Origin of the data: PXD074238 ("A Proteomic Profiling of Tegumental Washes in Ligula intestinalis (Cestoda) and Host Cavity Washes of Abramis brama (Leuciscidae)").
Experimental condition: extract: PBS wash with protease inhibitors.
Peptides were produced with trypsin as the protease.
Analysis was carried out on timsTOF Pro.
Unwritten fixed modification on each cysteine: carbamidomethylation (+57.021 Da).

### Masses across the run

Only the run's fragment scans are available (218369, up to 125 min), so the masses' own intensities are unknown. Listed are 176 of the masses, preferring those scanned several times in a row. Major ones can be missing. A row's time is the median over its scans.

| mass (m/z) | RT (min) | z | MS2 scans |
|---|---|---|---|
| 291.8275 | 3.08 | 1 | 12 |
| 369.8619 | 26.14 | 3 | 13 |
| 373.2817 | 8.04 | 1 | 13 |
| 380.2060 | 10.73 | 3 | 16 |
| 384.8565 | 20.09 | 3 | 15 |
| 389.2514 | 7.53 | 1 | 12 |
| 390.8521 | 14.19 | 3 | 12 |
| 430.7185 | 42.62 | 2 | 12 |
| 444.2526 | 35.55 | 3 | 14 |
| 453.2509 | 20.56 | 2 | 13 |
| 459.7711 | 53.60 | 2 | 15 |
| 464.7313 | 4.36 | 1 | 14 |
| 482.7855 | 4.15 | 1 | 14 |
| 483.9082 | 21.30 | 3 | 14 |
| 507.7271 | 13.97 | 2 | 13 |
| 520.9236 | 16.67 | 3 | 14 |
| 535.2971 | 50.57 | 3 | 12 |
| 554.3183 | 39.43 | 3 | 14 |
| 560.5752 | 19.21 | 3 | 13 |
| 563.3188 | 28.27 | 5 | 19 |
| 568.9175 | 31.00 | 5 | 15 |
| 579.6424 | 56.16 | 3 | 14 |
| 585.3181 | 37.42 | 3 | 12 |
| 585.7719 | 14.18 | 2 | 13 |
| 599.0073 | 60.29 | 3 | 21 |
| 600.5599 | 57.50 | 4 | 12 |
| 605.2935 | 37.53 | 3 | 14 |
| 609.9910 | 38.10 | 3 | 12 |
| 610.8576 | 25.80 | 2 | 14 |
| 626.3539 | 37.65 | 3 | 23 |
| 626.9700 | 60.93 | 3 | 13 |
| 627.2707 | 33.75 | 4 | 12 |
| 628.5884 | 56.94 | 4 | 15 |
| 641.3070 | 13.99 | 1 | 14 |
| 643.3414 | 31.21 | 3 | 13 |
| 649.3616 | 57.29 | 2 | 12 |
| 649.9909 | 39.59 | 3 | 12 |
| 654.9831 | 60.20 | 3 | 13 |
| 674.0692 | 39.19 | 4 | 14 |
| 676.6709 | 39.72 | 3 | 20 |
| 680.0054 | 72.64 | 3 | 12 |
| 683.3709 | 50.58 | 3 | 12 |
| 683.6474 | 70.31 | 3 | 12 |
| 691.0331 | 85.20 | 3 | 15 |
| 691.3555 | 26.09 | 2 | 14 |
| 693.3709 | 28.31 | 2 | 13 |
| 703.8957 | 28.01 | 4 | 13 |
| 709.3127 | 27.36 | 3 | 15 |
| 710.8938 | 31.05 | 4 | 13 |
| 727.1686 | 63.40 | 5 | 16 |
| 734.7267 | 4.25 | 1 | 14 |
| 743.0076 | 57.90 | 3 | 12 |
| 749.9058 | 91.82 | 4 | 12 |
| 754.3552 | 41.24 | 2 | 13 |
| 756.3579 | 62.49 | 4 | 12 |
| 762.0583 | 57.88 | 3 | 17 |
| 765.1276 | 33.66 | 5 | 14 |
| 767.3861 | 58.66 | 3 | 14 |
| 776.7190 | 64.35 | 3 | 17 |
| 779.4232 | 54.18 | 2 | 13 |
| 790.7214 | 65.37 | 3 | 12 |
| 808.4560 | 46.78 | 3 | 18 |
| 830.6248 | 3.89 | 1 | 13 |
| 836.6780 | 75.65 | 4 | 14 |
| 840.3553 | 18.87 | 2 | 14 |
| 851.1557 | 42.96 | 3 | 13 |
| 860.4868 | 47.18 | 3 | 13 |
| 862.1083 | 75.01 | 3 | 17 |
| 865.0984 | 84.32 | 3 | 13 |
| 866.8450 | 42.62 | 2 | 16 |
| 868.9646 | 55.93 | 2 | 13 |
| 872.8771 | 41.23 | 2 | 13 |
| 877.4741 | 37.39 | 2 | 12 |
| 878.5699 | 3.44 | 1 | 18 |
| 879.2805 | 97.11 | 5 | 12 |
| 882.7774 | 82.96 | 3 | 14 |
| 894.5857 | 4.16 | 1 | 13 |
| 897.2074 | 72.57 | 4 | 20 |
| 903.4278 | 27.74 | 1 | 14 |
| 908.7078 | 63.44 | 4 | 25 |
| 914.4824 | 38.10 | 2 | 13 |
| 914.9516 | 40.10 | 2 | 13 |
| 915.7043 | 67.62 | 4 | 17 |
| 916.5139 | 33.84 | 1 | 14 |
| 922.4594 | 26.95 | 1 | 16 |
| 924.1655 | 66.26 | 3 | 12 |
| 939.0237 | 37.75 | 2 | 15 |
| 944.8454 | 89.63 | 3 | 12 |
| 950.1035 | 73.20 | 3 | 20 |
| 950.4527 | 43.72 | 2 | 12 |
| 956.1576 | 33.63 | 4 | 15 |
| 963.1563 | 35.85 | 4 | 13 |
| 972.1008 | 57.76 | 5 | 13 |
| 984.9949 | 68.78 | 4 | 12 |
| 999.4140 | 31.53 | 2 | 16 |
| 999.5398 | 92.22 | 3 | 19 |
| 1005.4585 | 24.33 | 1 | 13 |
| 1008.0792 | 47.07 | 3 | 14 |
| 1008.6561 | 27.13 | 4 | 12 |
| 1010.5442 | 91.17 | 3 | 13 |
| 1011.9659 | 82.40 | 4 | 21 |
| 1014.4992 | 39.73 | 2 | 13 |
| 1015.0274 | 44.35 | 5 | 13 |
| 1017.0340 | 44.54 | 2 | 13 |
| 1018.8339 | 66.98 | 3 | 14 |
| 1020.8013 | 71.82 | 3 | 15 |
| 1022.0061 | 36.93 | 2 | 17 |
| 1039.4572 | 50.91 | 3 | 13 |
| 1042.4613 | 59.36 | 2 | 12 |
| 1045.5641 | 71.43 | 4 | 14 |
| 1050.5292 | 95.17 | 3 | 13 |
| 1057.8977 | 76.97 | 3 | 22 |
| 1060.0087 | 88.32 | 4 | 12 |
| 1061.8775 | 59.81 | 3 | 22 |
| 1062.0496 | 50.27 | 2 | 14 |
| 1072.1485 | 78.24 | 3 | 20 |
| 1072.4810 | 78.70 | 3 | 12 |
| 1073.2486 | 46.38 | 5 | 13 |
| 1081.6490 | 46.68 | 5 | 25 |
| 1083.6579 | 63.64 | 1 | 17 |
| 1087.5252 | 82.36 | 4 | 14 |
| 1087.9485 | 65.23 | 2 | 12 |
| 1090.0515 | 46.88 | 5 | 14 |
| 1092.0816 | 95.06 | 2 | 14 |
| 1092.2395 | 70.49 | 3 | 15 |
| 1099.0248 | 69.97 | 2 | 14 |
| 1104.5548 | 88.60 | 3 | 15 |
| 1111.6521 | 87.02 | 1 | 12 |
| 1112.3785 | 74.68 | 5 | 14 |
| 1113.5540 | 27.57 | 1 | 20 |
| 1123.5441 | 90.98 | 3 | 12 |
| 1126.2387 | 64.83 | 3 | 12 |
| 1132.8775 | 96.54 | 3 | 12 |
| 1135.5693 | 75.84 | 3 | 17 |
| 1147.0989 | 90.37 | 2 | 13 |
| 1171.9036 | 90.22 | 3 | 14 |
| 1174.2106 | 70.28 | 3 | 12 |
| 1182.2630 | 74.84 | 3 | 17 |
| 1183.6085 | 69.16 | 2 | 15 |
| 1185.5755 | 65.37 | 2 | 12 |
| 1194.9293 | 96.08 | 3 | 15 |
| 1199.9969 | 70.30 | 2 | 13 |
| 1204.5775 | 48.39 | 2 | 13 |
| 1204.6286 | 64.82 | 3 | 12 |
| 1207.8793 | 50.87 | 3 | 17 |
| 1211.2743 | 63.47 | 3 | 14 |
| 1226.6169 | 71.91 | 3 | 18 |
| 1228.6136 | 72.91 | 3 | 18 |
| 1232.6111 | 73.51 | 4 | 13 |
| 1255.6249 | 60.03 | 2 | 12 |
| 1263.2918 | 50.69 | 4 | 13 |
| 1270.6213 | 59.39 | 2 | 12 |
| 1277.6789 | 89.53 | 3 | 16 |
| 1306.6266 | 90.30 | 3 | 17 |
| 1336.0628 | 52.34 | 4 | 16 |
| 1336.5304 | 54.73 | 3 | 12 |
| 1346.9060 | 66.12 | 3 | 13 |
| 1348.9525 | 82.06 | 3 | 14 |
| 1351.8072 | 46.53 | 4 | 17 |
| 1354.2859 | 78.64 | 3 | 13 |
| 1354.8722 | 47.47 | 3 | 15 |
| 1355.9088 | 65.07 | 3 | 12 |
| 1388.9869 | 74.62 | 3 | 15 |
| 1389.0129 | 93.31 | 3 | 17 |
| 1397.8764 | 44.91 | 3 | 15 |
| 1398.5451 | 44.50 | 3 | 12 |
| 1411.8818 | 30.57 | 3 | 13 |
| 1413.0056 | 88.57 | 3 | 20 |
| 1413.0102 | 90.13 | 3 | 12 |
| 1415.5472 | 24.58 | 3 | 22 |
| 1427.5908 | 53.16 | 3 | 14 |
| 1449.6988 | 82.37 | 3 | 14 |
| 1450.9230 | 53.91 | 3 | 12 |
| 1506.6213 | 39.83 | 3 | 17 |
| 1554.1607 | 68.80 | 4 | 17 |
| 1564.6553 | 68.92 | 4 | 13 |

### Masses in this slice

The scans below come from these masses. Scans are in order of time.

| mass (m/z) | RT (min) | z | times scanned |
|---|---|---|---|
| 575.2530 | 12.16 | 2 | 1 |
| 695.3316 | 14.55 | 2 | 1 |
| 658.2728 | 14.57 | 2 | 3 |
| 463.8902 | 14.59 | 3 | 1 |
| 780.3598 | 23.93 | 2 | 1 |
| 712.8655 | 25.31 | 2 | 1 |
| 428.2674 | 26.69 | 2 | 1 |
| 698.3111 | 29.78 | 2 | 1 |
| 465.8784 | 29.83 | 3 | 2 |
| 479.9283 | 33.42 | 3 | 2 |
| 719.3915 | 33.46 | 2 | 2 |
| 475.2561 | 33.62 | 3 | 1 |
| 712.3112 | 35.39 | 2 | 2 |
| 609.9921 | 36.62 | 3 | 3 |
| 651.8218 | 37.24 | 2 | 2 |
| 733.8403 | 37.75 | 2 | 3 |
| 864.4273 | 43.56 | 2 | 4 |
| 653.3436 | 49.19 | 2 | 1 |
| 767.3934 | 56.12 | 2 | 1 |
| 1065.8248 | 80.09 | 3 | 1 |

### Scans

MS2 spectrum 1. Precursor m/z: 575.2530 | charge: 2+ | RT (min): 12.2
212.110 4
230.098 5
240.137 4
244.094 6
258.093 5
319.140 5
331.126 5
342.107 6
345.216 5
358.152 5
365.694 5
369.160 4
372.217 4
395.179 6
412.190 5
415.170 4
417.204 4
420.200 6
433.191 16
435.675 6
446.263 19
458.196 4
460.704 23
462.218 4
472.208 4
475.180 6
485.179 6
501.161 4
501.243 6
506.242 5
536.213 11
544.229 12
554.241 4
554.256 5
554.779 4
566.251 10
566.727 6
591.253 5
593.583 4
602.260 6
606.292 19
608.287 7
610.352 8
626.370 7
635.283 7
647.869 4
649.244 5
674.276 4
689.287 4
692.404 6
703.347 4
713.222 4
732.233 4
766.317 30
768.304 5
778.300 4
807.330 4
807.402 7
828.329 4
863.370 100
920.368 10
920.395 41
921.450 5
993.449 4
Ions assigned: 345.216 (y3 +PTK); 446.263 (y4 +T); 606.292 (y5 +C); 766.317 (y6 +C); 863.370 (y7 +P); 920.395 (y8 +G); 460.704 (y8++); 566.251 (precursor-H2O++); 230.098 (internal PC-CO); 258.093 (internal PC)
Leading candidate: GTAGPCCTPTK 0.99

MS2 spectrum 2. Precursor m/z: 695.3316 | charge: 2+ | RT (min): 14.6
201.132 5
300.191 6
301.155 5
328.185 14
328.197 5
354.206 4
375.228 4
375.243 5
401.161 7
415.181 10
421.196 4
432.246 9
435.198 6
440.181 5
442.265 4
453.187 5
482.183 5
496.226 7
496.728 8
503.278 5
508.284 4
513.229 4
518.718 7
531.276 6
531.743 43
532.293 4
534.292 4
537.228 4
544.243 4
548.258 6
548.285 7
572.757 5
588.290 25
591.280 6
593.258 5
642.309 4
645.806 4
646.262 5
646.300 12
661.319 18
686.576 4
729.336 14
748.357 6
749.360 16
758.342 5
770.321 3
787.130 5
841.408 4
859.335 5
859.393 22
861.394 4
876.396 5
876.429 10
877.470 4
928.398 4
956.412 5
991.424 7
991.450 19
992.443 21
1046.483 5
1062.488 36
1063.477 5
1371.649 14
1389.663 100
Ions assigned: 661.319 (y5); 748.357 (y6 +S); 876.429 (y7 +Q); 991.450 (y8 +D); 496.226 (y8++); 1062.488 (y9 +A); 531.743 (y9++); 588.290 (y10++ +I); 645.806 (y11++ +D); 328.185 (b3 +VDI); 642.309 (b6 +ADQ); 729.336 (b7 +S); 859.393 (y7-NH3); 300.191 (a3); 1389.663 (precursor); 415.181 (internal DIAD); 496.728 (y8++ isotope)
Leading candidate: VDIADQSNDKER 0.99

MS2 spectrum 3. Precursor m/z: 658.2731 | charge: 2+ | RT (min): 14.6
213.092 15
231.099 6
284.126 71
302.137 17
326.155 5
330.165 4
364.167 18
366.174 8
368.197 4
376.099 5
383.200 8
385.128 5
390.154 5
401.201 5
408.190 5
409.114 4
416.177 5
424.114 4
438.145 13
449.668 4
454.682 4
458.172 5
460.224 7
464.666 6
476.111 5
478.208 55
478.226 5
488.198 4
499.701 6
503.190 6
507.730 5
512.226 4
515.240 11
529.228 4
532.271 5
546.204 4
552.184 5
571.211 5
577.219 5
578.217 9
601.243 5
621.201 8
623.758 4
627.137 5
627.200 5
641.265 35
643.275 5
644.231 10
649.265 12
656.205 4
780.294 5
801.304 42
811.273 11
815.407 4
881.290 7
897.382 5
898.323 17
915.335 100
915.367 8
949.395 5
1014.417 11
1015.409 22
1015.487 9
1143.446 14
Ions assigned: 364.167 (y3 +CGK); 478.208 (y4 +N); 641.265 (y5 +Y); 801.304 (y6 +C); 915.335 (y7 +N); 458.172 (y7++); 1014.417 (y8 +V); 1143.446 (y9 +E); 302.137 (b3 +ATE); 401.201 (b4 +V); 515.240 (b5 +N); 898.323 (y7-NH3); 449.668 (y7-NH3++); 284.126 (b3-H2O); 383.200 (b4-H2O); 649.265 (precursor-H2O++); 330.165 (internal TEV); 438.145 (internal NCY); 503.190 (internal EVNC); 552.184 (internal NCYN)
Leading candidate: ATEVNCYNCGK 0.99

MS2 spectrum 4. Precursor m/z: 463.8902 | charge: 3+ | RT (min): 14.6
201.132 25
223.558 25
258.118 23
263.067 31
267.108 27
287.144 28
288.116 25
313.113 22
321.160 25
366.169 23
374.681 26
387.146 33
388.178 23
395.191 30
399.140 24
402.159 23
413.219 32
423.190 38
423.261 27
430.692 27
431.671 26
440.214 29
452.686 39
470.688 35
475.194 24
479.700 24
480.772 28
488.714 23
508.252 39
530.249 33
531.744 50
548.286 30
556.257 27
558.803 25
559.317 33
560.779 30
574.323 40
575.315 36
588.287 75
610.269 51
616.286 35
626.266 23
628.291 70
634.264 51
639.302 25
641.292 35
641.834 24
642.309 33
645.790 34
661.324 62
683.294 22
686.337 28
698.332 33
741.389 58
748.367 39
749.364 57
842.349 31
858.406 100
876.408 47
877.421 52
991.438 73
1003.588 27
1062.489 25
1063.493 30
Same neutral mass as scan 2, in a different charge state and at about the same time. The peaks in common include scan 2's b6, y5, y6, y8, y9, y9++ and y10++.
Ions assigned: 661.324 (y5); 748.367 (y6 +S); 374.681 (y6++); 876.408 (y7 +Q); 991.438 (y8 +D); 1062.489 (y9 +A); 531.744 (y9++); 588.287 (y10++ +I); 645.790 (y11++ +D); 642.309 (b6); 530.249 (y4-NH3); 366.169 (y6-NH3++); 858.406 (y7-H2O); 402.159 (internal ADQS); 1063.493 (y9 isotope)
Leading candidate: VDIADQSNDKER 0.99

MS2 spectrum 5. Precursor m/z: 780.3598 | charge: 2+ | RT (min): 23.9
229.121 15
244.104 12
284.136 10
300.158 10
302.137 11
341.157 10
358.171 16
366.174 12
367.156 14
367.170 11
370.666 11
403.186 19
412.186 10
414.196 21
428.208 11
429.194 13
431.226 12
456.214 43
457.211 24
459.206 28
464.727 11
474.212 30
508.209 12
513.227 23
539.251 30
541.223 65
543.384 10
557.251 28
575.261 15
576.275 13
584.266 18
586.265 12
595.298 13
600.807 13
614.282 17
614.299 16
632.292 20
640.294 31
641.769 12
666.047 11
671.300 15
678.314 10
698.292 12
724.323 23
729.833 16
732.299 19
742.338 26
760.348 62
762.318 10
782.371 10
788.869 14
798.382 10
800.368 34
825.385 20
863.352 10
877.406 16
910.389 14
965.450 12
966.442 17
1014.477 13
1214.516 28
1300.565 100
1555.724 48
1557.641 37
Ions assigned: 800.368 (y8); 302.137 (b3 +TAE); 403.186 (b4 +T); 474.212 (b5 +A); 575.261 (b6 +T); 632.292 (b7 +G); 760.348 (b8 +Q); 1300.565 (b13); 782.371 (y8-H2O); 456.214 (b5-H2O); 557.251 (b6-H2O); 614.282 (b7-H2O); 742.338 (b8-H2O); 300.158 (internal EVA); 358.171 (internal ATGQ); 412.186 (internal PAEN); 414.196 (internal NEVA); 541.223 (internal PAENE); 640.294 (internal PAENEV)
Leading candidate: TAETATGQPAENEVAA 0.90

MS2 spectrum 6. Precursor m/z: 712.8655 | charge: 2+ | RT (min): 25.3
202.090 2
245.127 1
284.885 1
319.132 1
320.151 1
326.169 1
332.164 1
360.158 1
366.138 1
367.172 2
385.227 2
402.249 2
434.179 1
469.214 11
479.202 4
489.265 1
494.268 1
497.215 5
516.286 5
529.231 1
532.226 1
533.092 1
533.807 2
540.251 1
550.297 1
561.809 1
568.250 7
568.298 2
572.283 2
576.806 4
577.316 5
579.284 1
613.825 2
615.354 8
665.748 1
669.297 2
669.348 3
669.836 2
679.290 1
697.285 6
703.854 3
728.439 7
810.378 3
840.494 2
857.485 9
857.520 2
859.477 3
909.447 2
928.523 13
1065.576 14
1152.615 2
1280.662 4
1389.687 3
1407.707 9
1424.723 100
Ions assigned: 402.249 (y3 +NLR); 516.286 (y4 +N); 615.354 (y5 +V); 728.439 (y6 +L); 857.485 (y7 +E); 928.523 (y8 +A); 1065.576 (y9 +H); 1152.615 (y10 +S); 576.806 (y10++); 1280.662 (y12 +GA); 669.348 (y13++ +G); 360.158 (b5); 497.215 (b6 +H); 568.250 (b7 +A); 697.285 (b8 +E); 810.378 (b9 +L); 909.447 (b10 +V); 385.227 (y3-NH3); 568.298 (y10-NH3++); 479.202 (b6-H2O); 679.290 (b8-H2O); 469.214 (a6); 540.251 (a7); 669.297 (a8); 703.854 (precursor-H2O++); 1424.723 (precursor); 367.172 (internal ASHA)
Leading candidate: SGGASHAELVNNLR 0.99

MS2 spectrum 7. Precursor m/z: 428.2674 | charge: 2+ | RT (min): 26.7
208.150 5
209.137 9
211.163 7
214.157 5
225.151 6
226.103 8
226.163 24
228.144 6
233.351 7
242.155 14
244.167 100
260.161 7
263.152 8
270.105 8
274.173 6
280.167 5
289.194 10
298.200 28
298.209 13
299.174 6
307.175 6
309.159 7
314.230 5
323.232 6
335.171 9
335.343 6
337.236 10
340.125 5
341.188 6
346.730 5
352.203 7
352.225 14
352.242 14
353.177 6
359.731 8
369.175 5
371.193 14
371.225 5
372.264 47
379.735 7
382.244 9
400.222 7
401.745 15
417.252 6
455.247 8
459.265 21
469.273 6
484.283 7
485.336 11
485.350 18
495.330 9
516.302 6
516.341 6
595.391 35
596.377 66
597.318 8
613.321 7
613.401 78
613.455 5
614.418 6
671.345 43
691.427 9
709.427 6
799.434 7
Ions assigned: 244.167 (y2 +PK); 372.264 (y3 +K); 485.350 (y4 +L); 613.401 (y5 +Q); 371.193 (b3 +EIQ); 484.283 (b4 +L); 709.427 (b6 +KP); 596.377 (y5-NH3); 353.177 (b3-H2O); 691.427 (b6-H2O)
Leading candidate: EIQLKPK 0.45; alternatively ELQLKPK 0.45

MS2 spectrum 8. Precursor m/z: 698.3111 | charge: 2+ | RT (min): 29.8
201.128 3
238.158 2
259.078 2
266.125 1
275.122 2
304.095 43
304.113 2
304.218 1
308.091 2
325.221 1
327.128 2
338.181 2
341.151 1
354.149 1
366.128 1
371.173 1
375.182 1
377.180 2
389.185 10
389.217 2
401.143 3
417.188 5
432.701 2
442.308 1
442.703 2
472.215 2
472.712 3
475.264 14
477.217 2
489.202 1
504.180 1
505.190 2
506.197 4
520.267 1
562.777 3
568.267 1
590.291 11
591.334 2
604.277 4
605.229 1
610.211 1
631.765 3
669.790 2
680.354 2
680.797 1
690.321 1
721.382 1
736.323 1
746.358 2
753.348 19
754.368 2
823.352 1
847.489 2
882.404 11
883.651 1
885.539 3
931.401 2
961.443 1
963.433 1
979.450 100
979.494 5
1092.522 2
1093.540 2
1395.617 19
Ions assigned: 475.264 (y4); 590.291 (y5 +D); 753.348 (y6 +Y); 377.180 (y6++); 882.404 (y7 +E); 979.450 (y8 +P); 1092.522 (y9 +I); 604.277 (y10++ +D); 304.095 (b3 +GMD); 417.188 (b4 +I); 736.323 (y6-NH3); 432.701 (y7-H2O++); 961.443 (y8-H2O); 389.185 (a4); 1395.617 (precursor); 505.190 (internal PEYD)
Leading candidate: GMDIPEYDGKDR 0.99

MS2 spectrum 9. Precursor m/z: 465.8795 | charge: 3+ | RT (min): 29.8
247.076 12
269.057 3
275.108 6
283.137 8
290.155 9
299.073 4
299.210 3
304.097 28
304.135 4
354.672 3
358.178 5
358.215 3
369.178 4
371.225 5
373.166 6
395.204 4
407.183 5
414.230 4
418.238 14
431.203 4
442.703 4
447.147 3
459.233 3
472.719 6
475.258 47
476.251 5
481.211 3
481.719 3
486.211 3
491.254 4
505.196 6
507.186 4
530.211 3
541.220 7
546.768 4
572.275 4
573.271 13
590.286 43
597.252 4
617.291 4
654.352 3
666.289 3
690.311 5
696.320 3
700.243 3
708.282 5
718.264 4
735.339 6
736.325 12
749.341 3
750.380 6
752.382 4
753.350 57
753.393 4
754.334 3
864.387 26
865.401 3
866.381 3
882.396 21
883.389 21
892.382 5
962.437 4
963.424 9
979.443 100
Same neutral mass as scan 8, in a different charge state and at about the same time. The peaks in common include that scan's b3, y4, y5, y6, y7 and y8.
Ions assigned: 418.238 (y3 +KDR); 475.258 (y4 +G); 590.286 (y5 +D); 753.350 (y6 +Y); 882.396 (y7 +E); 979.443 (y8 +P); 546.768 (y9++ +I); 304.097 (b3 +GMD); 572.275 (y5-H2O); 735.339 (y6-H2O); 736.325 (y6-NH3); 864.387 (y7-H2O); 481.719 (y8-NH3++); 690.311 (internal PEYDGK)
Leading candidate: GMDIPEYDGKDR 0.99

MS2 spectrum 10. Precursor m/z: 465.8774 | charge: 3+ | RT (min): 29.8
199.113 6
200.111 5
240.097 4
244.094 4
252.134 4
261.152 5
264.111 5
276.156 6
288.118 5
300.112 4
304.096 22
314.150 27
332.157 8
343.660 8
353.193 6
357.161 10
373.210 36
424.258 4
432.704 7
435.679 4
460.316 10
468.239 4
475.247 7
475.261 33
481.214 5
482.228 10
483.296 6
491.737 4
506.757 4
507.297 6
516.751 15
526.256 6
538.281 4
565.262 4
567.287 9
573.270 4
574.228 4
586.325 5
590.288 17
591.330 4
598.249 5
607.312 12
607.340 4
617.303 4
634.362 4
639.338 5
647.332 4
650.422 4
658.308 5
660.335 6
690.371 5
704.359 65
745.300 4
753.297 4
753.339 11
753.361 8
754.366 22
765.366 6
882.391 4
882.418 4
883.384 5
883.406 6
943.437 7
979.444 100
Same neutral mass as scan 8, in a different charge state and at about the same time. Recurring here: that scan's b3, y4, y5, y7 and y8.
Ions assigned: 475.261 (y4); 590.288 (y5 +D); 882.391 (y7 +EY); 979.444 (y8 +P); 304.096 (b3 +GMD)
Leading candidate: GMDIPEYDGKDR 0.99

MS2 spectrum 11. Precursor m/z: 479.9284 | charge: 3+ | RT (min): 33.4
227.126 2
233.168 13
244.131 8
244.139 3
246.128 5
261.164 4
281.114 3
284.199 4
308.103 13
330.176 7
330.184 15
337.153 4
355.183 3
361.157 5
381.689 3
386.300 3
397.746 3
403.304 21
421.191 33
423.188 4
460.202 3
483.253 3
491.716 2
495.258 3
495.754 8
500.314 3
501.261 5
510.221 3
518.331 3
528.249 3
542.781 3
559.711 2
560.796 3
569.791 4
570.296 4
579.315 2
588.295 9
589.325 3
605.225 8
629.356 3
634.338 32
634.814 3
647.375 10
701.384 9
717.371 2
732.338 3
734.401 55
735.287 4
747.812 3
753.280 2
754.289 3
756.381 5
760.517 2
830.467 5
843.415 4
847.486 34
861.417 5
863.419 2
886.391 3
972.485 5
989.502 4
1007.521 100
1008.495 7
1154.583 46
Ions assigned: no assignments
Leading candidate: unknown

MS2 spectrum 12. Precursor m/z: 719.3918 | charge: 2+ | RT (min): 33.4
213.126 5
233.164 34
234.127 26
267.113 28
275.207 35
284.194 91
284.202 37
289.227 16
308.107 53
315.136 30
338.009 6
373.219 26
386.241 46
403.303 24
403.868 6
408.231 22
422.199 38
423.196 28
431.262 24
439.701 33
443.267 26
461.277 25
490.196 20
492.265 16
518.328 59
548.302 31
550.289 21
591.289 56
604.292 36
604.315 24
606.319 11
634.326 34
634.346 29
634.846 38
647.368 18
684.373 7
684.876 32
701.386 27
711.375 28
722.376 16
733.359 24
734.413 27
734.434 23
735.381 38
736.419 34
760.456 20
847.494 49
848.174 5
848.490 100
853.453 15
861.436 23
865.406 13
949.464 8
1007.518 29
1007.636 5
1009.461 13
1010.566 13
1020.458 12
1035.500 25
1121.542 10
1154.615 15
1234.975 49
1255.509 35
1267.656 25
Ions assigned: no assignments
Leading candidate: not identified

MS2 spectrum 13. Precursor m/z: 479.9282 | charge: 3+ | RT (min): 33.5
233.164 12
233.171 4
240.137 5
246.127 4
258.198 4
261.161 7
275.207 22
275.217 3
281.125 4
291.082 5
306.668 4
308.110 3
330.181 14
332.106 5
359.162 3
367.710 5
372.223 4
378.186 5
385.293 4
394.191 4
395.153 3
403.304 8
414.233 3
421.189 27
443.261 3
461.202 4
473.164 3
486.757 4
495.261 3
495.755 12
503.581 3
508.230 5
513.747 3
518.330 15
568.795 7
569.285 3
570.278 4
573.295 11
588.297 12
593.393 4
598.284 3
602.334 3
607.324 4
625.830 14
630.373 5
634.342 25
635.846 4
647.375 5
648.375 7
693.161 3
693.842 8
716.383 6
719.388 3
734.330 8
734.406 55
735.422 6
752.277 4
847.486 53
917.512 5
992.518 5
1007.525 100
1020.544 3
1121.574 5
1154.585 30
Ions assigned: no assignments
Leading candidate: no reliable match

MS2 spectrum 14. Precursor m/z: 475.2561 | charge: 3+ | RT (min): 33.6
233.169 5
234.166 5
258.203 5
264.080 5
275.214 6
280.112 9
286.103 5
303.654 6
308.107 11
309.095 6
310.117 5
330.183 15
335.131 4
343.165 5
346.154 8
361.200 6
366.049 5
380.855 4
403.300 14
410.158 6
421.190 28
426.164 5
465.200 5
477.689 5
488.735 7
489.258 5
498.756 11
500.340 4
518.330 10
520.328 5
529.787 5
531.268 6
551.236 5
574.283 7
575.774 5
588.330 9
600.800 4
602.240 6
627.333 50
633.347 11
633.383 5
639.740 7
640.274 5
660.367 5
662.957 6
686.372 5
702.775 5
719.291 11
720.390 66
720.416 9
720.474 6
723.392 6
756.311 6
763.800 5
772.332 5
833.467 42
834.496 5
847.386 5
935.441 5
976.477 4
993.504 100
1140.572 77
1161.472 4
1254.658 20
Ions assigned: 403.300 (y3 +KKK); 518.330 (y4 +D); 720.390 (y6 +SD); 833.467 (y7 +L); 993.504 (y8 +C); 1140.572 (y9 +F); 627.333 (y10++ +L); 976.477 (y8-NH3); 686.372 (b6-H2O); 280.112 (internal FC-CO); 308.107 (internal FC); 421.190 (internal LFC)
Leading candidate: AVLFCLSDDKKK 0.99

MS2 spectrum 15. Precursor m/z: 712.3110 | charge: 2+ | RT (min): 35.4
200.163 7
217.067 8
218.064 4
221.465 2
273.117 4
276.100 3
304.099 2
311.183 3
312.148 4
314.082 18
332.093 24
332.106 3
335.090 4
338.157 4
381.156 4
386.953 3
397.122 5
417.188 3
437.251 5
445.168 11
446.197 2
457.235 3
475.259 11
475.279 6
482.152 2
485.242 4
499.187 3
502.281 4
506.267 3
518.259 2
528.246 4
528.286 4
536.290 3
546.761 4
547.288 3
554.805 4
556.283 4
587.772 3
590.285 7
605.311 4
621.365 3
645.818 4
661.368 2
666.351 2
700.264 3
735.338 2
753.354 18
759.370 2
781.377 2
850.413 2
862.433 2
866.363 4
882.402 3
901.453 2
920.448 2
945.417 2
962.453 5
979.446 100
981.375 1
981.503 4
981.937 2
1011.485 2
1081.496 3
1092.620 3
Relative to scan 9, the neutral mass is about 27.99 Da heavier. The peaks in common include scan 9's y4, y5, y6, y7, y8 and y9++. Moved by the same mass: that scan's b3 to 332.093.
Ions assigned: 475.259 (y4); 590.285 (y5 +D); 753.354 (y6 +Y); 882.402 (y7 +E); 979.446 (y8 +P); 546.761 (y9++ +I); 217.067 (b2 +(+27.99)-GM); 332.093 (b3 +D); 445.168 (b4 +I); 273.117 (y2-NH3); 735.338 (y6-H2O); 314.082 (b3-H2O); 304.099 (a3)
Leading candidate: (+27.99)-GMDIPEYDGKDR 0.75

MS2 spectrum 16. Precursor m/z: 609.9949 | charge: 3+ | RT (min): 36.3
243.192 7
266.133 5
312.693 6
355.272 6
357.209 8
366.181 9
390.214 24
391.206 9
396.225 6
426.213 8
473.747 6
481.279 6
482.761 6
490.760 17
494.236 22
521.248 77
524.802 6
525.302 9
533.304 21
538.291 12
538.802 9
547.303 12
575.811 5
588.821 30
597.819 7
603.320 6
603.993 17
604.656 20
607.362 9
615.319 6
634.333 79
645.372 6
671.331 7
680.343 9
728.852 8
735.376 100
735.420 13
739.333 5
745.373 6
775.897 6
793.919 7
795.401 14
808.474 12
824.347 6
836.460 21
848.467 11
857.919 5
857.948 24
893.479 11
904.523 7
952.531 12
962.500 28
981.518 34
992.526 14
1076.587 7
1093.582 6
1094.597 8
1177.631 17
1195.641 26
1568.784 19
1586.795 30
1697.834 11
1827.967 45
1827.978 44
Ions assigned: 390.214 (y3 +NTR); 521.248 (y4 +M); 634.333 (y5 +I); 735.376 (y6 +T); 848.467 (y7 +L); 992.526 (y9 +GS); 1586.795 (y14); 857.948 (y15++ +K); 355.272 (b3 +LKL); 607.362 (b5 +DH); 735.420 (b6 +Q); 836.460 (b7 +T); 893.479 (b8 +G); 490.760 (b9++ +S); 1093.582 (b10 +L); 547.303 (b10++); 597.819 (b11++ +T); 671.331 (y12-NH3++); 728.852 (y13-NH3++); 1568.784 (y14-H2O); 1697.834 (y15-NH3); 962.500 (b9-H2O); 1076.587 (b10-NH3); 538.291 (b10-H2O++); 1177.631 (b11-NH3); 588.821 (b11-H2O++); 645.372 (b12-H2O++); 603.993 (precursor-H2O+++); 1827.967 (precursor); 494.236 (internal LDHQ)
Leading candidate: LKLDHQTGSLTIMNTR 0.99

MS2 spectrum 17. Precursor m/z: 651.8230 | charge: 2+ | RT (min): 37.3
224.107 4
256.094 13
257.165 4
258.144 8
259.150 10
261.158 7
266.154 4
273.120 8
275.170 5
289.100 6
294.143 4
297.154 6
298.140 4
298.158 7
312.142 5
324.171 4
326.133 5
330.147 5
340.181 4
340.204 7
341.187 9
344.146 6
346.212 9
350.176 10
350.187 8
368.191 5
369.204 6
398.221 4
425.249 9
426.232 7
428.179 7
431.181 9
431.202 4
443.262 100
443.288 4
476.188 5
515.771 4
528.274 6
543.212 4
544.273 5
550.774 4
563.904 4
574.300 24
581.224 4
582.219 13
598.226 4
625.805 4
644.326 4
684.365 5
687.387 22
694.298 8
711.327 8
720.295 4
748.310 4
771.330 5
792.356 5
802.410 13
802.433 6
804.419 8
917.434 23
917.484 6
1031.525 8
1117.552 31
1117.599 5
Ions assigned: no assignments
Leading candidate: no confident match

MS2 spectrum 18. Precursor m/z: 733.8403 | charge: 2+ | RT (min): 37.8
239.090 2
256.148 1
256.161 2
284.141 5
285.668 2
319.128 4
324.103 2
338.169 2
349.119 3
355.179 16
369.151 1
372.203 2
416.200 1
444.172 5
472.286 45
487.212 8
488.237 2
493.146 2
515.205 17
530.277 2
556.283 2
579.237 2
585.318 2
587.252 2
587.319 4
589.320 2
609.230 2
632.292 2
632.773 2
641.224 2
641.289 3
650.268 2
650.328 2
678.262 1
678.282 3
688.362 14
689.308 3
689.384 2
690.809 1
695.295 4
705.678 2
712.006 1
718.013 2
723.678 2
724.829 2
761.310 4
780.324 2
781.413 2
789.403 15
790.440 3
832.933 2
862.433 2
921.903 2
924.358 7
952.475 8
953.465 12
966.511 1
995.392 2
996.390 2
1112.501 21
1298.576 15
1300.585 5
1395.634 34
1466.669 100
Ions assigned: 472.286 (y4); 587.319 (y5 +D); 688.362 (y6 +T); 789.403 (y7 +T); 952.475 (y8 +Y); 1112.501 (y9 +C); 1298.576 (y10 +W); 1395.634 (y11 +P); 355.179 (b3 +APW); 515.205 (b4 +C); 678.262 (b5 +Y); 995.392 (b8 +TTD); 641.289 (y10-NH3++); 689.308 (y11-H2O++); 761.310 (b6-H2O); 487.212 (a4); 724.829 (precursor-H2O++); 1466.669 (precursor); 284.141 (internal PW); 324.103 (internal CY); 444.172 (internal PWC); 996.390 (b8 isotope)
Leading candidate: APWCYTTDPTVR 0.99

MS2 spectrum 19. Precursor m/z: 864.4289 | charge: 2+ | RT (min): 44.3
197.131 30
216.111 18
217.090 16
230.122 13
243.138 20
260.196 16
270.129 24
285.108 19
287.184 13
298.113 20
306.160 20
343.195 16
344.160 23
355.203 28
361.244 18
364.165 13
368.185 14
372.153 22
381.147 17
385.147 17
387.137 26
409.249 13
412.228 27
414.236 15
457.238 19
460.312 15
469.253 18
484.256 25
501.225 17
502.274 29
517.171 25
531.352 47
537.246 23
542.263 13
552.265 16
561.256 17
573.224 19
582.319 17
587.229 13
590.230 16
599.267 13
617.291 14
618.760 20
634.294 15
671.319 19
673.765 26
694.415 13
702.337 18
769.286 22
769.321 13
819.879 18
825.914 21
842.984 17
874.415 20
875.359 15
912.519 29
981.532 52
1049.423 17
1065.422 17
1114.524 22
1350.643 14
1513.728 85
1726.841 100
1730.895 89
Ions assigned: 260.196 (y2 +LK); 361.244 (y3 +T); 460.312 (y4 +V); 531.352 (y5 +A); 694.415 (y6 +Y); 981.532 (y9 +ASE); 1513.728 (y14); 343.195 (b3 +LTQ); 197.131 (b2-H2O); 599.267 (b6-NH3)
Leading candidate: LTQSADMASEYAVTLK 0.99

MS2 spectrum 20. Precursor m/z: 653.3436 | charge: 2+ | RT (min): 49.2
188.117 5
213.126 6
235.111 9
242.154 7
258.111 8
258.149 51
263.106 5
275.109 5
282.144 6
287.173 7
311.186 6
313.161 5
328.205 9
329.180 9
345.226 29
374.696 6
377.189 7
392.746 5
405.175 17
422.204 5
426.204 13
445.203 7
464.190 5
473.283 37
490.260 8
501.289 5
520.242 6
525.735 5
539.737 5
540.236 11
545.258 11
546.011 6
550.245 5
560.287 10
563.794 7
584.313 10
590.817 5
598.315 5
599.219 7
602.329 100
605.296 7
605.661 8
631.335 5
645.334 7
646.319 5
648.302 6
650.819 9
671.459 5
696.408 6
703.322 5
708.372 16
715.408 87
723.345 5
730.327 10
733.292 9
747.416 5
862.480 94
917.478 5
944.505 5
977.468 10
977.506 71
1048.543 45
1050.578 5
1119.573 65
Ions assigned: 345.226 (y3 +GIR); 473.283 (y4 +Q); 602.329 (y5 +E); 715.408 (y6 +L); 862.480 (y7 +F); 977.506 (y8 +D); 1048.543 (y9 +A); 1119.573 (y10 +A); 560.287 (y10++); 258.149 (b3 +SVA); 329.180 (b4 +A); 584.313 (y5-H2O); 426.204 (b5-H2O); 405.175 (internal AADF)
Leading candidate: SVAADFLEQGIR 0.99

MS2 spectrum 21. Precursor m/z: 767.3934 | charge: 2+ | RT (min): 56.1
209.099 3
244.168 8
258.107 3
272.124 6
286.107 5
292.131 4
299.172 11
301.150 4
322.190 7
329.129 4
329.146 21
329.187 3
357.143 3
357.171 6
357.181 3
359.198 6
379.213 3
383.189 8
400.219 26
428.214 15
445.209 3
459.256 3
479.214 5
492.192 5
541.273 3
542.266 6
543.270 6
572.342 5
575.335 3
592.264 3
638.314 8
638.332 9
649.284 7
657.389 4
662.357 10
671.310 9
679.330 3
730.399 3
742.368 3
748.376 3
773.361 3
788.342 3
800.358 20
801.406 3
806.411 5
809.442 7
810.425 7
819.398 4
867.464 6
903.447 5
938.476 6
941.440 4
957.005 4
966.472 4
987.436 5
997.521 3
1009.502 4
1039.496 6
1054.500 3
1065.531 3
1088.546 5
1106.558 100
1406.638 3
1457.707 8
Ions assigned: 575.335 (y4); 662.357 (y5 +S); 809.442 (y6 +F); 938.476 (y7 +E); 1009.502 (y8 +A); 1106.558 (y9 +P); 272.124 (b3 +AEA); 329.146 (b4 +G); 428.214 (b5 +V); 1088.546 (y9-H2O); 941.440 (b10-H2O); 1054.500 (b11-H2O); 301.150 (a4); 400.219 (a5); 258.107 (internal EAG); 445.209 (internal PAEF)
Leading candidate: AEAGVPAEFSIWTR 0.90

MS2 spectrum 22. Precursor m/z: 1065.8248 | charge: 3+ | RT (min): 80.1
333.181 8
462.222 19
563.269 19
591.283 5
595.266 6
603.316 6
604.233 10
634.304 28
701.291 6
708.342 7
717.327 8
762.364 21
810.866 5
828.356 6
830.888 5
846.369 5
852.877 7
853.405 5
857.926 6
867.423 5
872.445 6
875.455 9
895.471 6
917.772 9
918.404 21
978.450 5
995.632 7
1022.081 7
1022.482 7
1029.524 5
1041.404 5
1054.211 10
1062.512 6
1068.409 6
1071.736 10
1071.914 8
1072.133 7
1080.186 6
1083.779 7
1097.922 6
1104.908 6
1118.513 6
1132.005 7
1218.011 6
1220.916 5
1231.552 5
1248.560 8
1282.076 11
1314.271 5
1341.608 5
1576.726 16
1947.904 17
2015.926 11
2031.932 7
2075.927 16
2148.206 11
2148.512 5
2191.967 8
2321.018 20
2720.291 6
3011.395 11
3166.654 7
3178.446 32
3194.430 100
Ions assigned: 333.181 (y3 +DAK); 462.222 (y4 +E); 563.269 (y5 +T); 634.304 (y6 +A); 762.364 (y7 +Q); 875.455 (y8 +L); 1248.560 (y11 +EDE); 2720.291 (y23); 604.233 (b5); 717.327 (b6 +L); 846.369 (b7 +E); 1576.726 (b13); 853.405 (b14++ +E); 1947.904 (b16 +EL); 2191.967 (b18 +ED); 2321.018 (b19 +E); 1231.552 (y11-NH3); 828.356 (b7-H2O)
Leading candidate: AM(+15.99)EQQLEEMKTQLEELEDELQATEDAK 0.99

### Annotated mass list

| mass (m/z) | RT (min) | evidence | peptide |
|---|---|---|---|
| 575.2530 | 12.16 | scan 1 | GTAGPCCTPTK |
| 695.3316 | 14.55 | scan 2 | VDIADQSNDKER |
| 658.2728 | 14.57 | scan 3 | ATEVNCYNCGK |
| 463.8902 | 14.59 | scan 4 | VDIADQSNDKER |
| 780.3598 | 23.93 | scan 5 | TAETATGQPAENEVAA |
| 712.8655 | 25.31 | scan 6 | SGGASHAELVNNLR |
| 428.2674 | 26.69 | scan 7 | EIQLKPK (I or L uncertain) |
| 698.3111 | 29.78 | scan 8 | GMDIPEYDGKDR |
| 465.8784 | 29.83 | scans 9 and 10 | GMDIPEYDGKDR |
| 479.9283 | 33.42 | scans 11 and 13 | unknown |
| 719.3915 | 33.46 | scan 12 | unknown |
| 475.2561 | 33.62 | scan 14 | AVLFCLSDDKKK |
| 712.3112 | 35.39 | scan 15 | (+27.99)-GMDIPEYDGKDR (uncertain) |
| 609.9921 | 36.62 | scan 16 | LKLDHQTGSLTIMNTR |
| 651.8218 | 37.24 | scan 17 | unknown |
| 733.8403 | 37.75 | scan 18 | APWCYTTDPTVR |
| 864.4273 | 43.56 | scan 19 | LTQSADMASEYAVTLK |
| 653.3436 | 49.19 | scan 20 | SVAADFLEQGIR |
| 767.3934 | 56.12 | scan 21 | AEAGVPAEFSIWTR |
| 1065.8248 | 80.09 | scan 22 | AM(+15.99)EQQLEEMKTQLEELEDELQATEDAK |